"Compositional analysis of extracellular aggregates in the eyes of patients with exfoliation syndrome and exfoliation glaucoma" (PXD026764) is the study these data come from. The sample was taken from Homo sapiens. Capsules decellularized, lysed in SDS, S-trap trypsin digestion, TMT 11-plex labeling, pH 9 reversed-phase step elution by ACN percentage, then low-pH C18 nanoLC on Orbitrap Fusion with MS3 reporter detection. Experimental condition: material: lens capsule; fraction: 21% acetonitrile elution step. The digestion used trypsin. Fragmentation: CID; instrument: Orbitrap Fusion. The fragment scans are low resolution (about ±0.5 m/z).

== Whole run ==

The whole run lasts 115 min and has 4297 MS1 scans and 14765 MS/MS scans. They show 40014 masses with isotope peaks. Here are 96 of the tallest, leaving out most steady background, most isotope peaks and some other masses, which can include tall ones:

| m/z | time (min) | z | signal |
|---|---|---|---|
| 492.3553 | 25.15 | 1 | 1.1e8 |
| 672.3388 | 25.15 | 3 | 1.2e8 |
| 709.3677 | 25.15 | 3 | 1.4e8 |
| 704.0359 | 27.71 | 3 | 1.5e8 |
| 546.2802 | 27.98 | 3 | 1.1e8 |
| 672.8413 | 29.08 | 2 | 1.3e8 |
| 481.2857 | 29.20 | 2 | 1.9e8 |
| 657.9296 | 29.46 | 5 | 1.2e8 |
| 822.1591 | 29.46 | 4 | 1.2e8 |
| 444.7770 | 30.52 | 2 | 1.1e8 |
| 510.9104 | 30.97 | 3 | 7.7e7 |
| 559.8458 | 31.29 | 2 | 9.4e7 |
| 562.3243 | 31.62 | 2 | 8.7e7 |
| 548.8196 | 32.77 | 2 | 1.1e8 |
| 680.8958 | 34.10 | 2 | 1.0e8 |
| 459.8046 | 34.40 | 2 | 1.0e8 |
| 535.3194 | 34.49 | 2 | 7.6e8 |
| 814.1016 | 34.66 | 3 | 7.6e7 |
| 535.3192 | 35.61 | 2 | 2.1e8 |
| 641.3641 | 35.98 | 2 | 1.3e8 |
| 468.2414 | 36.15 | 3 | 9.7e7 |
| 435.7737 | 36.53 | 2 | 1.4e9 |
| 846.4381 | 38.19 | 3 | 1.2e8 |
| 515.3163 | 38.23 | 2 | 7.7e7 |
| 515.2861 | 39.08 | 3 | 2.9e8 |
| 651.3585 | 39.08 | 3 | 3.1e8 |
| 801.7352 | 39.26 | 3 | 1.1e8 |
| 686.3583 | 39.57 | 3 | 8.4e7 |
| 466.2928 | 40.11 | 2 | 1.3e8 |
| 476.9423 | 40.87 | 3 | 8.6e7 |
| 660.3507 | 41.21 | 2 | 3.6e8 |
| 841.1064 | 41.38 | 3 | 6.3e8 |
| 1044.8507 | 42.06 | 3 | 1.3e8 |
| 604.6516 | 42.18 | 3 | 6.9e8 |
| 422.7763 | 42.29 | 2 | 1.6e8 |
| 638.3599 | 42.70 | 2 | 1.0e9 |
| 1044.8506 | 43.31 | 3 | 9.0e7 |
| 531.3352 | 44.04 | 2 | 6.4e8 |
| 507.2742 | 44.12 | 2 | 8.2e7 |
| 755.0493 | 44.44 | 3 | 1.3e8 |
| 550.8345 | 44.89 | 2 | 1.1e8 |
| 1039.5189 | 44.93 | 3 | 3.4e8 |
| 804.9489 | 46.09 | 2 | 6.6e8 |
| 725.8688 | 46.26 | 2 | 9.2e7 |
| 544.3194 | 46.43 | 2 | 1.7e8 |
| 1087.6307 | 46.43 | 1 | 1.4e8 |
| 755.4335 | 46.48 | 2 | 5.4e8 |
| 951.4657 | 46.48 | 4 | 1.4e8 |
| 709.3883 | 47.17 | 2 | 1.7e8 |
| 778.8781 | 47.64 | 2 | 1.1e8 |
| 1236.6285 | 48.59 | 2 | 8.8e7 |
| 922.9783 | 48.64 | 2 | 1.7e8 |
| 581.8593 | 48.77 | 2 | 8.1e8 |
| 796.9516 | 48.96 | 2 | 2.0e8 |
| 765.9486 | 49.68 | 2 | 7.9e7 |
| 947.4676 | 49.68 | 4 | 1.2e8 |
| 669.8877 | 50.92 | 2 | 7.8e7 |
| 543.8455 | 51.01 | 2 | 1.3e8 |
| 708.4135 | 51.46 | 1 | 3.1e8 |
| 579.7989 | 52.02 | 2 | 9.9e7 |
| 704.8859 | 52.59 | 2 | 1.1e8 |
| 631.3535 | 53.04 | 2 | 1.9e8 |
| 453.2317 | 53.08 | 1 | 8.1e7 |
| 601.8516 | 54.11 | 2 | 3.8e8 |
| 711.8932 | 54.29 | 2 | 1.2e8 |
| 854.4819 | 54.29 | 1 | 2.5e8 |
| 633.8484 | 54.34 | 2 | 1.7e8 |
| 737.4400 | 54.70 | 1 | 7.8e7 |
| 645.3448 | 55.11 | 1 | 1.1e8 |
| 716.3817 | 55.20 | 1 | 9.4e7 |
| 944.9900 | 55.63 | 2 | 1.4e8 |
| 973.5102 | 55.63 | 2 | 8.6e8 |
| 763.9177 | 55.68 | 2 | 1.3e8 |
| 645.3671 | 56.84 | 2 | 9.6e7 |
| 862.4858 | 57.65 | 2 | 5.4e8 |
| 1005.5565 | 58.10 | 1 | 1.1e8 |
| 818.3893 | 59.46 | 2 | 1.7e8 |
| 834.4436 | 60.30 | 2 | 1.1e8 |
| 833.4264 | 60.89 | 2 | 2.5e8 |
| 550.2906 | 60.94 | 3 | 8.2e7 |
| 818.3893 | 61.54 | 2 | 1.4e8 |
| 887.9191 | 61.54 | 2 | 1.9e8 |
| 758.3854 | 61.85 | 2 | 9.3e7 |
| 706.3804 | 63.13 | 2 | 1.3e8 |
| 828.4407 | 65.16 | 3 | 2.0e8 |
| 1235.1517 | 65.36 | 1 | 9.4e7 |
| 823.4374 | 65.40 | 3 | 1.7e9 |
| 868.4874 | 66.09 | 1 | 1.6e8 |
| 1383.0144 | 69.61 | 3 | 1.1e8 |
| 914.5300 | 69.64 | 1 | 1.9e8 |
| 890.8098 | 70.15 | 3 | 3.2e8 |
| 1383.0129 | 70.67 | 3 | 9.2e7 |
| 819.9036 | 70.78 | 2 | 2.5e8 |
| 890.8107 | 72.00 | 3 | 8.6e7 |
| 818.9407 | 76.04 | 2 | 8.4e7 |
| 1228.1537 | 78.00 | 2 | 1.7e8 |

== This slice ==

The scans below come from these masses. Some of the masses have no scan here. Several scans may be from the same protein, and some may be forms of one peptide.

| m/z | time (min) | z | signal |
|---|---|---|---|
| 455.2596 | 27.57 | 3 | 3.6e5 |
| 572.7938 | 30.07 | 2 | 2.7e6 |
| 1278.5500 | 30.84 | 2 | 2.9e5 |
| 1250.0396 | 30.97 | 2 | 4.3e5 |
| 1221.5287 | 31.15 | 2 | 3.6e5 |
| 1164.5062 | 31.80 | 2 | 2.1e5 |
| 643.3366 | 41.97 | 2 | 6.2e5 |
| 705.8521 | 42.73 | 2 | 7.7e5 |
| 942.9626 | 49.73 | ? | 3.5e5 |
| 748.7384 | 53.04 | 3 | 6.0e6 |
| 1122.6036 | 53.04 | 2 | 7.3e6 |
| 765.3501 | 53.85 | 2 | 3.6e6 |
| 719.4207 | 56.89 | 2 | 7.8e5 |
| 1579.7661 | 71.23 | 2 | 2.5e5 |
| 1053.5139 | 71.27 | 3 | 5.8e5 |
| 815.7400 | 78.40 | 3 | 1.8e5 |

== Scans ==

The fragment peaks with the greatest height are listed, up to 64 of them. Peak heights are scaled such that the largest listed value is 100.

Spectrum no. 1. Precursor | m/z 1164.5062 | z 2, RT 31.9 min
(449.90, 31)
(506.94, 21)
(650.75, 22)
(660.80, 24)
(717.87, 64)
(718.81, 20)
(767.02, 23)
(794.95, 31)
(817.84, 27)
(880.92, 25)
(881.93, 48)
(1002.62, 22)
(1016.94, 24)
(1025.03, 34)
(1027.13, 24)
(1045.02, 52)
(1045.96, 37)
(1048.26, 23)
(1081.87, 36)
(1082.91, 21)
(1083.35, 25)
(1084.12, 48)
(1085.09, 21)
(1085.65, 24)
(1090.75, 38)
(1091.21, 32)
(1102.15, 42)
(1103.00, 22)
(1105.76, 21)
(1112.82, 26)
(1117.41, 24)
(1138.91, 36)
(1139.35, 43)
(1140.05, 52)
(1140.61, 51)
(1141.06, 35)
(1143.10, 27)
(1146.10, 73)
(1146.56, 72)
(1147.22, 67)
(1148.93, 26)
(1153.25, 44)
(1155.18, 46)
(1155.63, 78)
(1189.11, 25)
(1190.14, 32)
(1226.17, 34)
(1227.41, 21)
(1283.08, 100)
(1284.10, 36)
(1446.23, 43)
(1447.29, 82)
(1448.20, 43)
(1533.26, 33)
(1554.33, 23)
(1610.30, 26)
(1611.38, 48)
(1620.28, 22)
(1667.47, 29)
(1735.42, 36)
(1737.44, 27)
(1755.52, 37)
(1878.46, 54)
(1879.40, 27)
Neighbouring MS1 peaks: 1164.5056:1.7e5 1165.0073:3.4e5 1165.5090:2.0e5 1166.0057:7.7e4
Ion assignments: 1283.08 is y(17) | 1447.29 is b(15) | 717.87 is y(10) | 1878.46 is y(24) | 1045.02 is b(9) | 1084.12 is b(10)-H2O | 881.93 is b(8) | 1155.18 is p-H2O^2 | 1446.23 is y(18) | 1139.35 is y(15) | 1448.20 is b(15)+i | 1102.15 is b(10) | 1045.96 is b(9)+i | 1284.10 is y(17)+i | 1226.17 is y(16) | 1025.03 is y(13) | 1533.26 is y(19) | 449.90 is b(2) | 794.95 is b(7) | 1667.47 is b(17) | 1879.40 is y(24)+i | 1610.30 is b(16) | 1189.11 is b(11) | 880.92 is y(11) | 1027.13 is b(9)-H2O | 767.02 is a(7) or y(19)^2 | 1620.28 is y(20) | 1103.00 is b(10)+i | 1085.09 is b(10)-H2O+i | 506.94 is b(3) | 718.81 is y(10)+i
Proposed peptide: [TMT6plex]-GYGSGGSSYGSGGGSYGSGGGGGGGR (confident)
Source protein: Keratin, type II cytoskeletal 1 (KRT1, P04264) (or a close relative), a common contaminant

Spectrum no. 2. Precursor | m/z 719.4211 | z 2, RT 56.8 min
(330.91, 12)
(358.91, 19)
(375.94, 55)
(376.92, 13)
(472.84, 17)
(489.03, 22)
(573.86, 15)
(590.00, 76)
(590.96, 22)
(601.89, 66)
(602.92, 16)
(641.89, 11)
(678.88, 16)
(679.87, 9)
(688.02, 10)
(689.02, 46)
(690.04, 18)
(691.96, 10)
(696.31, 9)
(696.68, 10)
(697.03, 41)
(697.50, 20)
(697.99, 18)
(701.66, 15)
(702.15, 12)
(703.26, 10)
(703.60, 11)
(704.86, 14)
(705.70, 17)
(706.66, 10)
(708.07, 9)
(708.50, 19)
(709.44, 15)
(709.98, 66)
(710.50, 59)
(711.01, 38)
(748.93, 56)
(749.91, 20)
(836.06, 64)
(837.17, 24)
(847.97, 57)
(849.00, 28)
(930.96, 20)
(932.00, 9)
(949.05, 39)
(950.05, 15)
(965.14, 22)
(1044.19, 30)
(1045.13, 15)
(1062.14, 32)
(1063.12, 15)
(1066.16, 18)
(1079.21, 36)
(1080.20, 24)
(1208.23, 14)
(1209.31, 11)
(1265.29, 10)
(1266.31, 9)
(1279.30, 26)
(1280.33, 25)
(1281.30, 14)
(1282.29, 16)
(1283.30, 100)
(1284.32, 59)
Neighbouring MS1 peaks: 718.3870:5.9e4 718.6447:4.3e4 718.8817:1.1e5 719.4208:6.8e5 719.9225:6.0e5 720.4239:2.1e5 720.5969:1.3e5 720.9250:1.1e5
Ion assignments: 590.00 is y(3) | 601.89 is b(3) | 709.98 is p-H2O^2 | 836.06 is y(5) | 847.97 is b(5) | 748.93 is b(4) | 375.94 is y(1) | 689.02 is y(4) | 949.05 is b(6) | 1079.21 is y(7) | 1062.14 is b(7) | 1044.19 is b(7)-H2O | 849.00 is b(5)+i | 1080.20 is y(7)+i | 837.17 is y(5)+i | 489.03 is y(2) | 590.96 is y(3)+i | 965.14 is y(6) | 749.91 is b(4)+i | 358.91 is b(1) | 690.04 is y(4)+i | 472.84 is b(2) | 602.92 is b(3)+i | 950.05 is b(6)+i | 573.86 is a(3) | 1063.12 is b(7)+i | 376.92 is y(1)+i | 330.91 is a(1)
Proposed peptide: [TMT6plex]-ENEFVTLK[TMT6plex] (tentative); [TMT6plex]-ENEFVTIK[TMT6plex] (tentative)
Source protein: Keratin, type II cytoskeletal 1 (KRT1, P04264) (or a close relative), a common contaminant

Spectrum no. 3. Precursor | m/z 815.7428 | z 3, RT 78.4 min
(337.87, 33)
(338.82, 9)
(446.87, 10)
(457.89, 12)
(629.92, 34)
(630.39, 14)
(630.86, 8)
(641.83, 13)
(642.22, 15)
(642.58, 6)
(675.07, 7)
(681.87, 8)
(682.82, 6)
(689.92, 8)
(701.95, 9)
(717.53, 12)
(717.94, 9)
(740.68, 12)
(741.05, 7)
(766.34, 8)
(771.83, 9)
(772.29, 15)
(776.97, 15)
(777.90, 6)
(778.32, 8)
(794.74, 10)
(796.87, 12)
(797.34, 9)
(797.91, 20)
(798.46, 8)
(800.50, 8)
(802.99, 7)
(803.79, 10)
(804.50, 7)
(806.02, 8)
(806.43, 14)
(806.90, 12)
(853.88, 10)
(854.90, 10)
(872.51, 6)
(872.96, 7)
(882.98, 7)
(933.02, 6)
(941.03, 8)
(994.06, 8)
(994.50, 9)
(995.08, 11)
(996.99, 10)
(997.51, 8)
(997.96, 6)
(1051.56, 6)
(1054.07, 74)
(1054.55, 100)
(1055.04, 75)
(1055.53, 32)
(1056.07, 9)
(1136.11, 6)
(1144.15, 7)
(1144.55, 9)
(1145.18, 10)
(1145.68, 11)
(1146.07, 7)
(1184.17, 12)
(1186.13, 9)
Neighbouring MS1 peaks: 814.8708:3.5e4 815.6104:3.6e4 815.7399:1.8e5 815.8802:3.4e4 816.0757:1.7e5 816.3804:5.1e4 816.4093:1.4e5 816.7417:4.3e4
Ion assignments: 1054.55 is b(14)^2 | 1055.04 is y(8) | 629.92 is b(7)^2 | 337.87 is y(2) | 642.22 is y(10)-H2O^2 | 457.89 is b(2) | 996.99 is b(13)^2 | 994.50 is y(14)^2 | 1186.13 is y(9) | 1144.55 is b(6) | 882.98 is b(11)^2 | 1136.11 is b(15)^2
Proposed peptide: [TMT6plex]-LDSELK[TMT6plex]N[Deamidated]MQDMVEDYR (tentative); [TMT6plex]-LDSELK[TMT6plex]NMQDMVEDYR via the M+1 peak (doubtful)
Source protein: Keratin, type II cytoskeletal 1 (KRT1, P04264) (or a close relative), a common contaminant, if the peptide is right

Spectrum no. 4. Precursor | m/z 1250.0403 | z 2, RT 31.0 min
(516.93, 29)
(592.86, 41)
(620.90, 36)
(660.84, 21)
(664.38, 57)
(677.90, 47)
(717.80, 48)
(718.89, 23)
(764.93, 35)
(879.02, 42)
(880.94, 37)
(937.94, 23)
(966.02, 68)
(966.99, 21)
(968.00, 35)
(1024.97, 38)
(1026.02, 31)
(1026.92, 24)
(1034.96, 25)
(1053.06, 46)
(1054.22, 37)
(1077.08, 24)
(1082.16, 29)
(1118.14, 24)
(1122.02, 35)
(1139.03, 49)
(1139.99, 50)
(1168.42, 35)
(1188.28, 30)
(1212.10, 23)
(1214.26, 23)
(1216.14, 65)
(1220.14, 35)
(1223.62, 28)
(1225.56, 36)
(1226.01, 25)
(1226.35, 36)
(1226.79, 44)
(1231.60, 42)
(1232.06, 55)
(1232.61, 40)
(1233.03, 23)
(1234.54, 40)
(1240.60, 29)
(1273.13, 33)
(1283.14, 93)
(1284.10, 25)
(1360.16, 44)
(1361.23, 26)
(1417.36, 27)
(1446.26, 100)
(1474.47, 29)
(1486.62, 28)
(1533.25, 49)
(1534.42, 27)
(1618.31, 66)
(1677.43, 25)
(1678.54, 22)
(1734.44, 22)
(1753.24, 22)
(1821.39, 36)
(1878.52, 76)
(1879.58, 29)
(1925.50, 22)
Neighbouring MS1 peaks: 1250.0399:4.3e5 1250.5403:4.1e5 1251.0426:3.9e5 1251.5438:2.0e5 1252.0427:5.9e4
Relative to scan 1, this peptide measures about 171.07 Da heavier. Recurring here: that scan's y(11), y(13), y(15), y(16), y(17), y(18), y(19) and y(24). Moved by the same mass: scan 1's b(2) to 620.90 (b(5) here), b(3) to 677.90 (b(6) here), b(7) to 966.02 (b(10) here), b(8) to 1053.06 (b(11) here), b(9) to 1216.14 (b(12) here).
Ion assignments: 1446.26 is y(18) | 1283.14 is y(17) | 1878.52 is y(24) | 966.02 is b(10) | 1618.31 is b(18) | 1216.14 is b(12) | 1533.25 is y(19) | 1139.03 is y(15) | 677.90 is b(6) | 1053.06 is b(11) | 1360.16 is b(14) | 879.02 is b(9) | 1024.97 is y(13) | 880.94 is y(11) | 1054.22 is b(11)+i | 1226.35 is y(16) | 1821.39 is y(23) | 620.90 is b(5) | 968.00 is y(12) | 764.93 is b(7) | 1273.13 is b(13) | 1026.02 is y(13)+i | 1188.28 is a(12) | 1082.16 is y(14) | 1240.60 is p-H2O^2 | 1879.58 is y(24)+i | 516.93 is y(7) | 1474.47 is b(16) | 1534.42 is y(19)+i | 1417.36 is b(15) | 1361.23 is b(14)+i | 1677.43 is y(21) | 1284.10 is y(17)+i | 1678.54 is y(21)+i | 1925.50 is b(21) | 1734.44 is y(22) | 660.84 is y(9) | 966.99 is b(10)+i
Proposed peptide: [TMT6plex]-GGGGYGSGGSSYGSGGGSYGSGGGGGGGR (confident)
Source protein: Keratin, type II cytoskeletal 1 (KRT1, P04264) (or a close relative), a common contaminant

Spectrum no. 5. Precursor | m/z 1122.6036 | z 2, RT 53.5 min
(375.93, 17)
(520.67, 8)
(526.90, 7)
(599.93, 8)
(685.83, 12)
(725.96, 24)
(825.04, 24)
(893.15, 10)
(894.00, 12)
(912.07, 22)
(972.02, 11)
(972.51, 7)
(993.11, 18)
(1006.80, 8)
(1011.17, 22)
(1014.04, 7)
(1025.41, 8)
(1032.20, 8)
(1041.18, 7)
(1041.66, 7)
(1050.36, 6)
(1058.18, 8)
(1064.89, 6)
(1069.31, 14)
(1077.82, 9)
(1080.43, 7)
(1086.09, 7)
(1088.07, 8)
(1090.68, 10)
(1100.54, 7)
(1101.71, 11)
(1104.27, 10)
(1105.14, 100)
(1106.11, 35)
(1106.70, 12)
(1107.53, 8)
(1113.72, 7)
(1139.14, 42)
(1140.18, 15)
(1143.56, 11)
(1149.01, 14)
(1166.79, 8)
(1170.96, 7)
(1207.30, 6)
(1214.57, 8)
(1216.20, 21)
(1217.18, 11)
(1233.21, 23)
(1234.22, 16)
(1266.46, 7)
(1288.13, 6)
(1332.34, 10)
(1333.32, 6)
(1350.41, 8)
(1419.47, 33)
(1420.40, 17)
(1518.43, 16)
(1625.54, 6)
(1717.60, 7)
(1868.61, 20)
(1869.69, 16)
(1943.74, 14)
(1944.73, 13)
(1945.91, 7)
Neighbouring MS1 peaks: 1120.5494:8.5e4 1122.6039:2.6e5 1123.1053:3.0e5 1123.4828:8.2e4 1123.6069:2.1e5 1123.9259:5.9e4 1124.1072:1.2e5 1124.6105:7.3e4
Ion assignments: 1105.14 is y(7) | 1139.14 is b(9) | 1106.11 is y(7)+i | 1419.47 is y(10) | 725.96 is b(5) | 825.04 is b(6) | 1233.21 is y(8) | 1011.17 is b(8) | 912.07 is b(7) | 1216.20 is y(8)-NH3 | 1868.61 is b(15) | 993.11 is b(8)-H2O | 1420.40 is y(10)+i | 375.93 is y(1) | 1518.43 is y(11) | 1234.22 is y(8)+i | 1869.69 is b(15)+i | 1140.18 is b(9)+i | 1943.74 is y(15) | 1944.73 is y(15)+i | 894.00 is y(5) or b(7)-H2O | 972.02 is y(15)^2 | 1217.18 is y(8)-NH3+i | 1332.34 is y(9) | 1088.07 is y(7)-NH3 | 1350.41 is b(11) | 1717.60 is y(13) | 526.90 is b(3) | 1625.54 is b(13)
Proposed peptide: [TMT6plex]-APEAQVSVQPNFQQDK[TMT6plex] (confident)
Source protein: Prostaglandin-H2 D-isomerase (PTGDS, P41222)

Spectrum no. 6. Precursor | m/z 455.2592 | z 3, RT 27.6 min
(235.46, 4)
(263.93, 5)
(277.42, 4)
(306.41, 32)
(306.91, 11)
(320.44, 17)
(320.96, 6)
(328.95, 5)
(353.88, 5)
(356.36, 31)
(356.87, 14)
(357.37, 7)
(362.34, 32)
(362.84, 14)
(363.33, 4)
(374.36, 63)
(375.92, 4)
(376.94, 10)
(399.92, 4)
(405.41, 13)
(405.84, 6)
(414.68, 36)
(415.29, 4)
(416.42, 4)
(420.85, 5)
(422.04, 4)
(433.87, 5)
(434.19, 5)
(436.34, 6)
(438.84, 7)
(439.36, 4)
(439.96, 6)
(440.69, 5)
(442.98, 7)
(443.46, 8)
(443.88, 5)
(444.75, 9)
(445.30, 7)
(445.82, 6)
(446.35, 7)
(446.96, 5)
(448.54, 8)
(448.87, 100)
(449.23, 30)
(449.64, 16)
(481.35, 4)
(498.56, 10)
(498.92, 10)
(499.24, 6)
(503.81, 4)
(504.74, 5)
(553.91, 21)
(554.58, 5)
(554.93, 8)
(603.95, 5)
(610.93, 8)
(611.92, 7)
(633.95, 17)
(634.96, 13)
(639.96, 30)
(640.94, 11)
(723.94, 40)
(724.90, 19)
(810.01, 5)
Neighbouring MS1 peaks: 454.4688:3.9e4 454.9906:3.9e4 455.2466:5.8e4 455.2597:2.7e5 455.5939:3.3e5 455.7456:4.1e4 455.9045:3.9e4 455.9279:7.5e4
Ion assignments: 723.94 is y(6) | 306.41 is y(5)^2 | 362.34 is y(6)^2 | 639.96 is b(4) | 553.91 is y(4) | 724.90 is y(6)+i | 320.44 is b(4)^2 | 405.41 is b(6)^2 | 640.94 is b(4)+i | 376.94 is b(5)^2 | 610.93 is y(5) | 328.95 is b(1) | 810.01 is b(6)
Proposed peptide: [TMT6plex]-VHSSLGIHQ[Deamidated]R (doubtful)
Source protein: Zinc finger protein 157 (ZNF157, P51786), if the peptide is right

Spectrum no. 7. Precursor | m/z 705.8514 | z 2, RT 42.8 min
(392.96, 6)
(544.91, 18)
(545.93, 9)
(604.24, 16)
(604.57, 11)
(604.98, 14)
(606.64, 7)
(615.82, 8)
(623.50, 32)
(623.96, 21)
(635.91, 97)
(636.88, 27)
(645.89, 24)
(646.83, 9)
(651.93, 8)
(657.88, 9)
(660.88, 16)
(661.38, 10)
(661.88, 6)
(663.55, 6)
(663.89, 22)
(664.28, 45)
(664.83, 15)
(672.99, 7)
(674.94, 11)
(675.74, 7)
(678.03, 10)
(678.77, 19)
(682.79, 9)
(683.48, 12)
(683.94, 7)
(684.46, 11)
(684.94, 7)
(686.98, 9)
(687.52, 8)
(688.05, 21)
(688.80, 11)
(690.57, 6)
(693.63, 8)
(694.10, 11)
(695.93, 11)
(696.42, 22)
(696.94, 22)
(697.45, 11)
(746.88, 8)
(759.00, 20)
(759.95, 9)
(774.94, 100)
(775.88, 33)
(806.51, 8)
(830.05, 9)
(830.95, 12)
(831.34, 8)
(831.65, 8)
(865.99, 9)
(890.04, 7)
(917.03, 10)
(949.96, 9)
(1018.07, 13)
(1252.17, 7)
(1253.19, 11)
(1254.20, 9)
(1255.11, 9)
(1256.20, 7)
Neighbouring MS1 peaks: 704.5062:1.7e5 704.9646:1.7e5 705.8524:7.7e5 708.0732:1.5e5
Ion assignments: 774.94 is y(7) | 635.91 is b(3) | 775.88 is y(7)+i | 636.88 is b(3)+i | 696.42 is p-H2O^2 | 1018.07 is y(9) | 949.96 is b(6) | 890.04 is y(8) | 392.96 is b(1)
Proposed peptide: [TMT6plex]-YQDWGATNAR (fairly confident)
Source protein: Gamma-crystallin D (CRYGD, P07320)

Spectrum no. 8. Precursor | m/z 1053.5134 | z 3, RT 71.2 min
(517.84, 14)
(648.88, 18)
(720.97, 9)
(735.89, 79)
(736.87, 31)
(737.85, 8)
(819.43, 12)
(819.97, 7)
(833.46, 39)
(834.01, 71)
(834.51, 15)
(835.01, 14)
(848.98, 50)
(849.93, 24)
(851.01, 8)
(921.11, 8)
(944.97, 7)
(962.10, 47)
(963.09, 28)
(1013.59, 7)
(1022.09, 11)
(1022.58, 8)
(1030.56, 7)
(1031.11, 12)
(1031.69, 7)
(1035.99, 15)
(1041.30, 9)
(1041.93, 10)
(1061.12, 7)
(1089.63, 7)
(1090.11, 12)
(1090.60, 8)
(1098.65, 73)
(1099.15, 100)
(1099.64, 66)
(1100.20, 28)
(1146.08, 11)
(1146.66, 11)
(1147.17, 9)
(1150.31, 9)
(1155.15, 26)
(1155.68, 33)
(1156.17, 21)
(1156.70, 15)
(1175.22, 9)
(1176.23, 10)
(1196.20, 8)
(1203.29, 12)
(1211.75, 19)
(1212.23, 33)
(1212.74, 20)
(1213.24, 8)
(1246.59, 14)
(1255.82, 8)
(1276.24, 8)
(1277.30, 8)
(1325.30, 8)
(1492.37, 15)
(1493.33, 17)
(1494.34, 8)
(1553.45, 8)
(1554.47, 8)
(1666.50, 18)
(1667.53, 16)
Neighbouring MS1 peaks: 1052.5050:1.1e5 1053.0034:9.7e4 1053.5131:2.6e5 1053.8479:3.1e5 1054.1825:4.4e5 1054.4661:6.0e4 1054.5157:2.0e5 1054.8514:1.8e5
Ion assignments: 1099.15 is b(17)^2 | 735.89 is y(6) | 848.98 is y(7) | 962.10 is y(8) | 833.46 is b(12)^2 | 1155.68 is b(18)^2 | 1212.23 is b(19)^2 | 736.87 is y(6)+i | 963.09 is y(8)+i | 849.93 is y(7)+i | 1666.50 is b(12) | 648.88 is y(5) | 1667.53 is b(12)+i | 1492.37 is y(13) or b(24)^2 | 517.84 is y(4) | 1031.11 is b(7)-H2O | 1175.22 is y(10) | 720.97 is b(4) | 1553.45 is b(11) | 1196.20 is b(8) | 1255.82 is b(20)^2 | 1276.24 is y(11) | 1554.47 is b(11)+i | 921.11 is b(6) | 1061.12 is y(9) | 944.97 is y(8)-NH3 | 1089.63 is b(17)-H2O^2
Proposed peptide: [TMT6plex]-YQAELSQM[Oxidation]QTQISETNVILSMDNNR (confident)
Source protein: Keratin, type II cytoskeletal 1 (KRT1, P04264) (or a close relative), a common contaminant

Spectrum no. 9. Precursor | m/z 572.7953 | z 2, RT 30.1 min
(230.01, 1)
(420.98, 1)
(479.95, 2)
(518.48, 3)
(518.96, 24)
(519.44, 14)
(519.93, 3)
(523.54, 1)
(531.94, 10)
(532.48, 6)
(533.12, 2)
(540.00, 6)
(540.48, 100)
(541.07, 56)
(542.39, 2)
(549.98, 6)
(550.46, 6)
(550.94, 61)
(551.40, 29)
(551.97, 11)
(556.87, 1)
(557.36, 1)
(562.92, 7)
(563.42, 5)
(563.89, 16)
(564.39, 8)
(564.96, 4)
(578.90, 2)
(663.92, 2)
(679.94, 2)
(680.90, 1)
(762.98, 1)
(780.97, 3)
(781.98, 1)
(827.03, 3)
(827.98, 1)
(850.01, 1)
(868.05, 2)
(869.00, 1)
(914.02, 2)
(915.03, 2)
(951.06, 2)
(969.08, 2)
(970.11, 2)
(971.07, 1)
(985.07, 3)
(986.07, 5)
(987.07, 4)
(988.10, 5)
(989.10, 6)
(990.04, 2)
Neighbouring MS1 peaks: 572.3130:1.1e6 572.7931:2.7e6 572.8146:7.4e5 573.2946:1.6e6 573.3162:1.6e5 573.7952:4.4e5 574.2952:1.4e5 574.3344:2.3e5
Ion assignments: 563.89 is p-H2O^2 | 563.42 is b(3)-H2O
Proposed peptide: [TMT6plex]-SYTPEYR (fairly confident)
Source protein: Transformer-2 protein homolog alpha (TRA2A, Q13595)

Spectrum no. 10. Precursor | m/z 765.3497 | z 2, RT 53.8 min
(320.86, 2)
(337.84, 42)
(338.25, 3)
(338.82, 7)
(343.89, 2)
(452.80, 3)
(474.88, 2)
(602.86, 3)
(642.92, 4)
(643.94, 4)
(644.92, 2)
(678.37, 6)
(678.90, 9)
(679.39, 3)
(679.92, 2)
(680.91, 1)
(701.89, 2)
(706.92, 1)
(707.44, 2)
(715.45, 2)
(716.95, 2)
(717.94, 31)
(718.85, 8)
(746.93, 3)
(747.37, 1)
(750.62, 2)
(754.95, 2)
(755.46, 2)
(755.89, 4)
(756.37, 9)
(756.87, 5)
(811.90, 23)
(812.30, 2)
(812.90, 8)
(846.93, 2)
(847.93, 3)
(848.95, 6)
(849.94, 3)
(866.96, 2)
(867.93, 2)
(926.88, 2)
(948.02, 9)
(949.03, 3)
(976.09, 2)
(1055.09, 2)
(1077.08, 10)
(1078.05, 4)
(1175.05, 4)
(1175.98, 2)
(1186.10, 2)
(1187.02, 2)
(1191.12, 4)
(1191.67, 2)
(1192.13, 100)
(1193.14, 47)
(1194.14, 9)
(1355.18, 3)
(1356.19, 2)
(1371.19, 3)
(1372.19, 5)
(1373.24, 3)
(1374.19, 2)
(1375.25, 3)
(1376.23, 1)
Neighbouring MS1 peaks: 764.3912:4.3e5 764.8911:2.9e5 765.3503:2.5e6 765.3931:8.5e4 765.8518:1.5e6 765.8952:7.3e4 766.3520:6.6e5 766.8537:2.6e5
Ion assignments: 1192.13 is b(8) | 1193.14 is b(8)+i | 337.84 is y(2) | 717.94 is b(4) | 811.90 is y(6) | 1077.08 is b(7) | 948.02 is b(6) | 718.85 is b(4)+i | 848.95 is b(5) | 755.89 is p-H2O^2 | 1078.05 is b(7)+i | 1175.05 is b(8)-NH3 | 849.94 is b(5)+i | 602.86 is b(3) | 452.80 is y(3) | 949.03 is b(6)+i | 1355.18 is b(9) | 474.88 is b(2) | 320.86 is y(2)-NH3 | 1186.10 is y(9) | 1356.19 is b(9)+i | 1175.98 is b(8)-NH3+i
Proposed peptide: [TMT6plex]-NMQDMVEDYR (confident)
Source protein: Keratin, type II cytoskeletal 1 (KRT1, P04264) (or a close relative), a common contaminant

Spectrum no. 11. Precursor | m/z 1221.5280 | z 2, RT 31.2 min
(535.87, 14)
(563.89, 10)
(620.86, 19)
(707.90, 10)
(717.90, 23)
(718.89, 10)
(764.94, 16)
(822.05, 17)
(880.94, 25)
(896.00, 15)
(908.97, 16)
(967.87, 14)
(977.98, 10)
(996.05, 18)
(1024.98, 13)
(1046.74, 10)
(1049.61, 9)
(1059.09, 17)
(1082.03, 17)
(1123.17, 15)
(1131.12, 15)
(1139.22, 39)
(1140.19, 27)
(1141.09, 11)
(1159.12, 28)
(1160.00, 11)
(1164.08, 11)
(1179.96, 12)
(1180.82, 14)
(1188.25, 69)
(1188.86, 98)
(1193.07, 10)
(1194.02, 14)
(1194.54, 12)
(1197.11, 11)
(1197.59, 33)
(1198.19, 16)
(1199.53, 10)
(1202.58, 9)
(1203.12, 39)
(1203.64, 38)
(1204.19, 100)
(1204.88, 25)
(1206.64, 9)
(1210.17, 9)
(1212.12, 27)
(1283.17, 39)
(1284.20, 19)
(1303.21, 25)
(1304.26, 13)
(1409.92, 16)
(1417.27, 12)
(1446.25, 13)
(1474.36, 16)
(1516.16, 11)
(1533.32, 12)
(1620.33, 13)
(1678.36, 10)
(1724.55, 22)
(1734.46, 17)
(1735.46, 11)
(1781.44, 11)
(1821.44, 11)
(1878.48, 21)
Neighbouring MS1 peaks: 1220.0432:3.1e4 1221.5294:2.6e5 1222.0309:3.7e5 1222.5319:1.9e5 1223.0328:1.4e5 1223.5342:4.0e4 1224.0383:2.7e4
Relative to scan 4, this peptide measures about 57.02 Da lighter. The peaks in common include that scan's y(14), y(15), y(17), y(18), y(19), y(22), y(23) and y(24). Moved by the same mass: that scan's b(5) to 563.89 (b(4) here), b(6) to 620.86 (b(5) here), b(7) to 707.90 (b(6) here), b(9) to 822.05 (b(8) here), b(10) to 908.97 (b(9) here).
Ion assignments: 1188.25 is a(12) | 1139.22 is y(15) | 1283.17 is y(17) | 1159.12 is b(11) | 1140.19 is y(15)+i | 1212.12 is p-H2O^2 | 1303.21 is b(13) | 880.94 is y(11) | 717.90 is y(10) | 1724.55 is b(18) | 1878.48 is y(24) | 1284.20 is y(17)+i | 620.86 is b(5) | 996.05 is b(10) | 1734.46 is y(22) | 822.05 is b(8) | 1082.03 is y(14) | 1198.19 is b(12)-H2O | 908.97 is b(9) | 764.94 is b(7) | 1474.36 is b(16) | 1131.12 is a(11) | 535.87 is a(4) | 1304.26 is b(13)+i | 1446.25 is y(18) | 1024.98 is y(13) | 1620.33 is y(20) | 1533.32 is y(19) | 1417.27 is b(15) | 1160.00 is b(11)+i | 1821.44 is y(23) | 1781.44 is b(19) | 1735.46 is y(22)+i | 563.89 is b(4) | 977.98 is b(10)-H2O | 718.89 is y(10)+i | 707.90 is b(6) | 1049.61 is y(26)^2
Proposed peptide: [TMT6plex]-GGGYGSGGSSYGSGGGSYGSGGGGGGGR (confident)
Source protein: Keratin, type II cytoskeletal 1 (KRT1, P04264) (or a close relative), a common contaminant

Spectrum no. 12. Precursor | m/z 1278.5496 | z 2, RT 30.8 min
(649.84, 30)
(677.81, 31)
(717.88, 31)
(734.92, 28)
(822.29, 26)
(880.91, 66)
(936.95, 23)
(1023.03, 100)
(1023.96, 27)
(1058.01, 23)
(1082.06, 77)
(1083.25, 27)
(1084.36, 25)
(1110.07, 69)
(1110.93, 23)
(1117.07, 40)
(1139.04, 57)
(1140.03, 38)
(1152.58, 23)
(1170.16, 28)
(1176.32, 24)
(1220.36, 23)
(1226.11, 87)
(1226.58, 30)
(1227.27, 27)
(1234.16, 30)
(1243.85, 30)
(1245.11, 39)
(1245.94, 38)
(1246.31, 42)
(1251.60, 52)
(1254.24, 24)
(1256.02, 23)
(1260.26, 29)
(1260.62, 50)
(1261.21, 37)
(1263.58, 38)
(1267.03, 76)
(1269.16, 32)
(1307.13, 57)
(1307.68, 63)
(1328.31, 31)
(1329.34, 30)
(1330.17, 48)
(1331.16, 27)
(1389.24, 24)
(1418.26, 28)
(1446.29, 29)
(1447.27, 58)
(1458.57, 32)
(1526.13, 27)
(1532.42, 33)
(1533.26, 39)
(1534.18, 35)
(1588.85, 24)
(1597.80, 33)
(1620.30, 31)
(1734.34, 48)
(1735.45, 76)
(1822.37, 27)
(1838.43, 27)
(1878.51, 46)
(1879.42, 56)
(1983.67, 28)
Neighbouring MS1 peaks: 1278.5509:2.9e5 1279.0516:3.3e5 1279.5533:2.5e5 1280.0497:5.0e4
Relative to scan 4, the neutral mass is about 57.02 Da heavier. Recurring here: that scan's y(11), y(14), y(15), y(16), y(18), y(19), y(22) and y(24). Shifted by that mass: that scan's b(6) to 734.92 (b(7) here), b(10) to 1023.03 (b(11) here), b(11) to 1110.07 (b(12) here), b(13) to 1330.17 (b(14) here), y(9) to 717.88 (y(10) here).
Ion assignments: 1023.03 is b(11) | 1226.11 is y(16) | 1082.06 is y(14) | 1110.07 is b(12) | 880.91 is y(11) | 1139.04 is y(15) | 1879.42 is y(24)+i | 1330.17 is b(14) | 1734.34 is y(22) | 1878.51 is y(24) | 1533.26 is y(19) | 1140.03 is y(15)+i | 1534.18 is y(19)+i | 1269.16 is p-H2O^2 | 1620.30 is y(20) | 717.88 is y(10) | 1446.29 is y(18) | 734.92 is b(7) | 1023.96 is b(11)+i | 1083.25 is y(14)+i | 1838.43 is b(20) | 1331.16 is b(14)+i | 1389.24 is a(15) | 1110.93 is b(12)+i
Proposed peptide: [TMT6plex]-GGGGGYGSGGSSYGSGGGSYGSGGGGGGGR (fairly confident)
Source protein: Keratin, type II cytoskeletal 1 (KRT1, P04264) (or a close relative), a common contaminant

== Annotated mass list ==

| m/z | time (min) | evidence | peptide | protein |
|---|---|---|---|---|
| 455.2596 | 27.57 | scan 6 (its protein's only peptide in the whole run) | [TMT6plex]-VHSSLGIHQ[Deamidated]R (only a guess) | ZNF157, if the peptide is right (rests on one peptide) |
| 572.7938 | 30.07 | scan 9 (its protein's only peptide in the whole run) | [TMT6plex]-SYTPEYR | TRA2A (rests on one peptide) |
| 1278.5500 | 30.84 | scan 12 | [TMT6plex]-GGGGGYGSGGSSYGSGGGSYGSGGGGGGGR | KRT1 (or a close relative), a contaminant |
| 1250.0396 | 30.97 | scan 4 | [TMT6plex]-GGGGYGSGGSSYGSGGGSYGSGGGGGGGR | KRT1 (or a close relative), a contaminant |
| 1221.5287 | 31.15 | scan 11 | [TMT6plex]-GGGYGSGGSSYGSGGGSYGSGGGGGGGR | KRT1 (or a close relative), a contaminant |
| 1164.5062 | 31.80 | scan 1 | [TMT6plex]-GYGSGGSSYGSGGGSYGSGGGGGGGR | KRT1 (or a close relative), a contaminant |
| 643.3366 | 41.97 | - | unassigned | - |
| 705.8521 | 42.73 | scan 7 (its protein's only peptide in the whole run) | [TMT6plex]-YQDWGATNAR | CRYGD (rests on one peptide) |
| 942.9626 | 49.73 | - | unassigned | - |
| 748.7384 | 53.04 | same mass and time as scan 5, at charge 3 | [TMT6plex]-APEAQVSVQPNFQQDK[TMT6plex] | PTGDS |
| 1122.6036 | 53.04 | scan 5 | [TMT6plex]-APEAQVSVQPNFQQDK[TMT6plex] | PTGDS |
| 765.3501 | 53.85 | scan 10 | [TMT6plex]-NMQDMVEDYR | KRT1 (or a close relative), a contaminant |
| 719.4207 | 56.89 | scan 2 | [TMT6plex]-ENEFVTLK[TMT6plex] (I or L uncertain) | KRT1 (or a close relative), a contaminant |
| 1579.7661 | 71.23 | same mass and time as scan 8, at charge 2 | [TMT6plex]-YQAELSQM[Oxidation]QTQISETNVILSMDNNR | KRT1 (or a close relative), a contaminant |
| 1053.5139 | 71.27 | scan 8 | [TMT6plex]-YQAELSQM[Oxidation]QTQISETNVILSMDNNR | KRT1 (or a close relative), a contaminant |
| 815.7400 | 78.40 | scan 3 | [TMT6plex]-LDSELK[TMT6plex]N[Deamidated]MQDMVEDYR (only a guess) | KRT1 (or a close relative), a contaminant, if the peptide is right |

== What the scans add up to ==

- Scans 1, 2, 4, 8, 10, 11 and 12: 7 peptides of Keratin, type II cytoskeletal 1 (KRT1, P04264), a common contaminant. These scans cover residues 258-267, 281-288, 319-343 and 520-549 of its 644 residues. 1 of the peptides could also come from a close relative. Scan 3 may belong here too.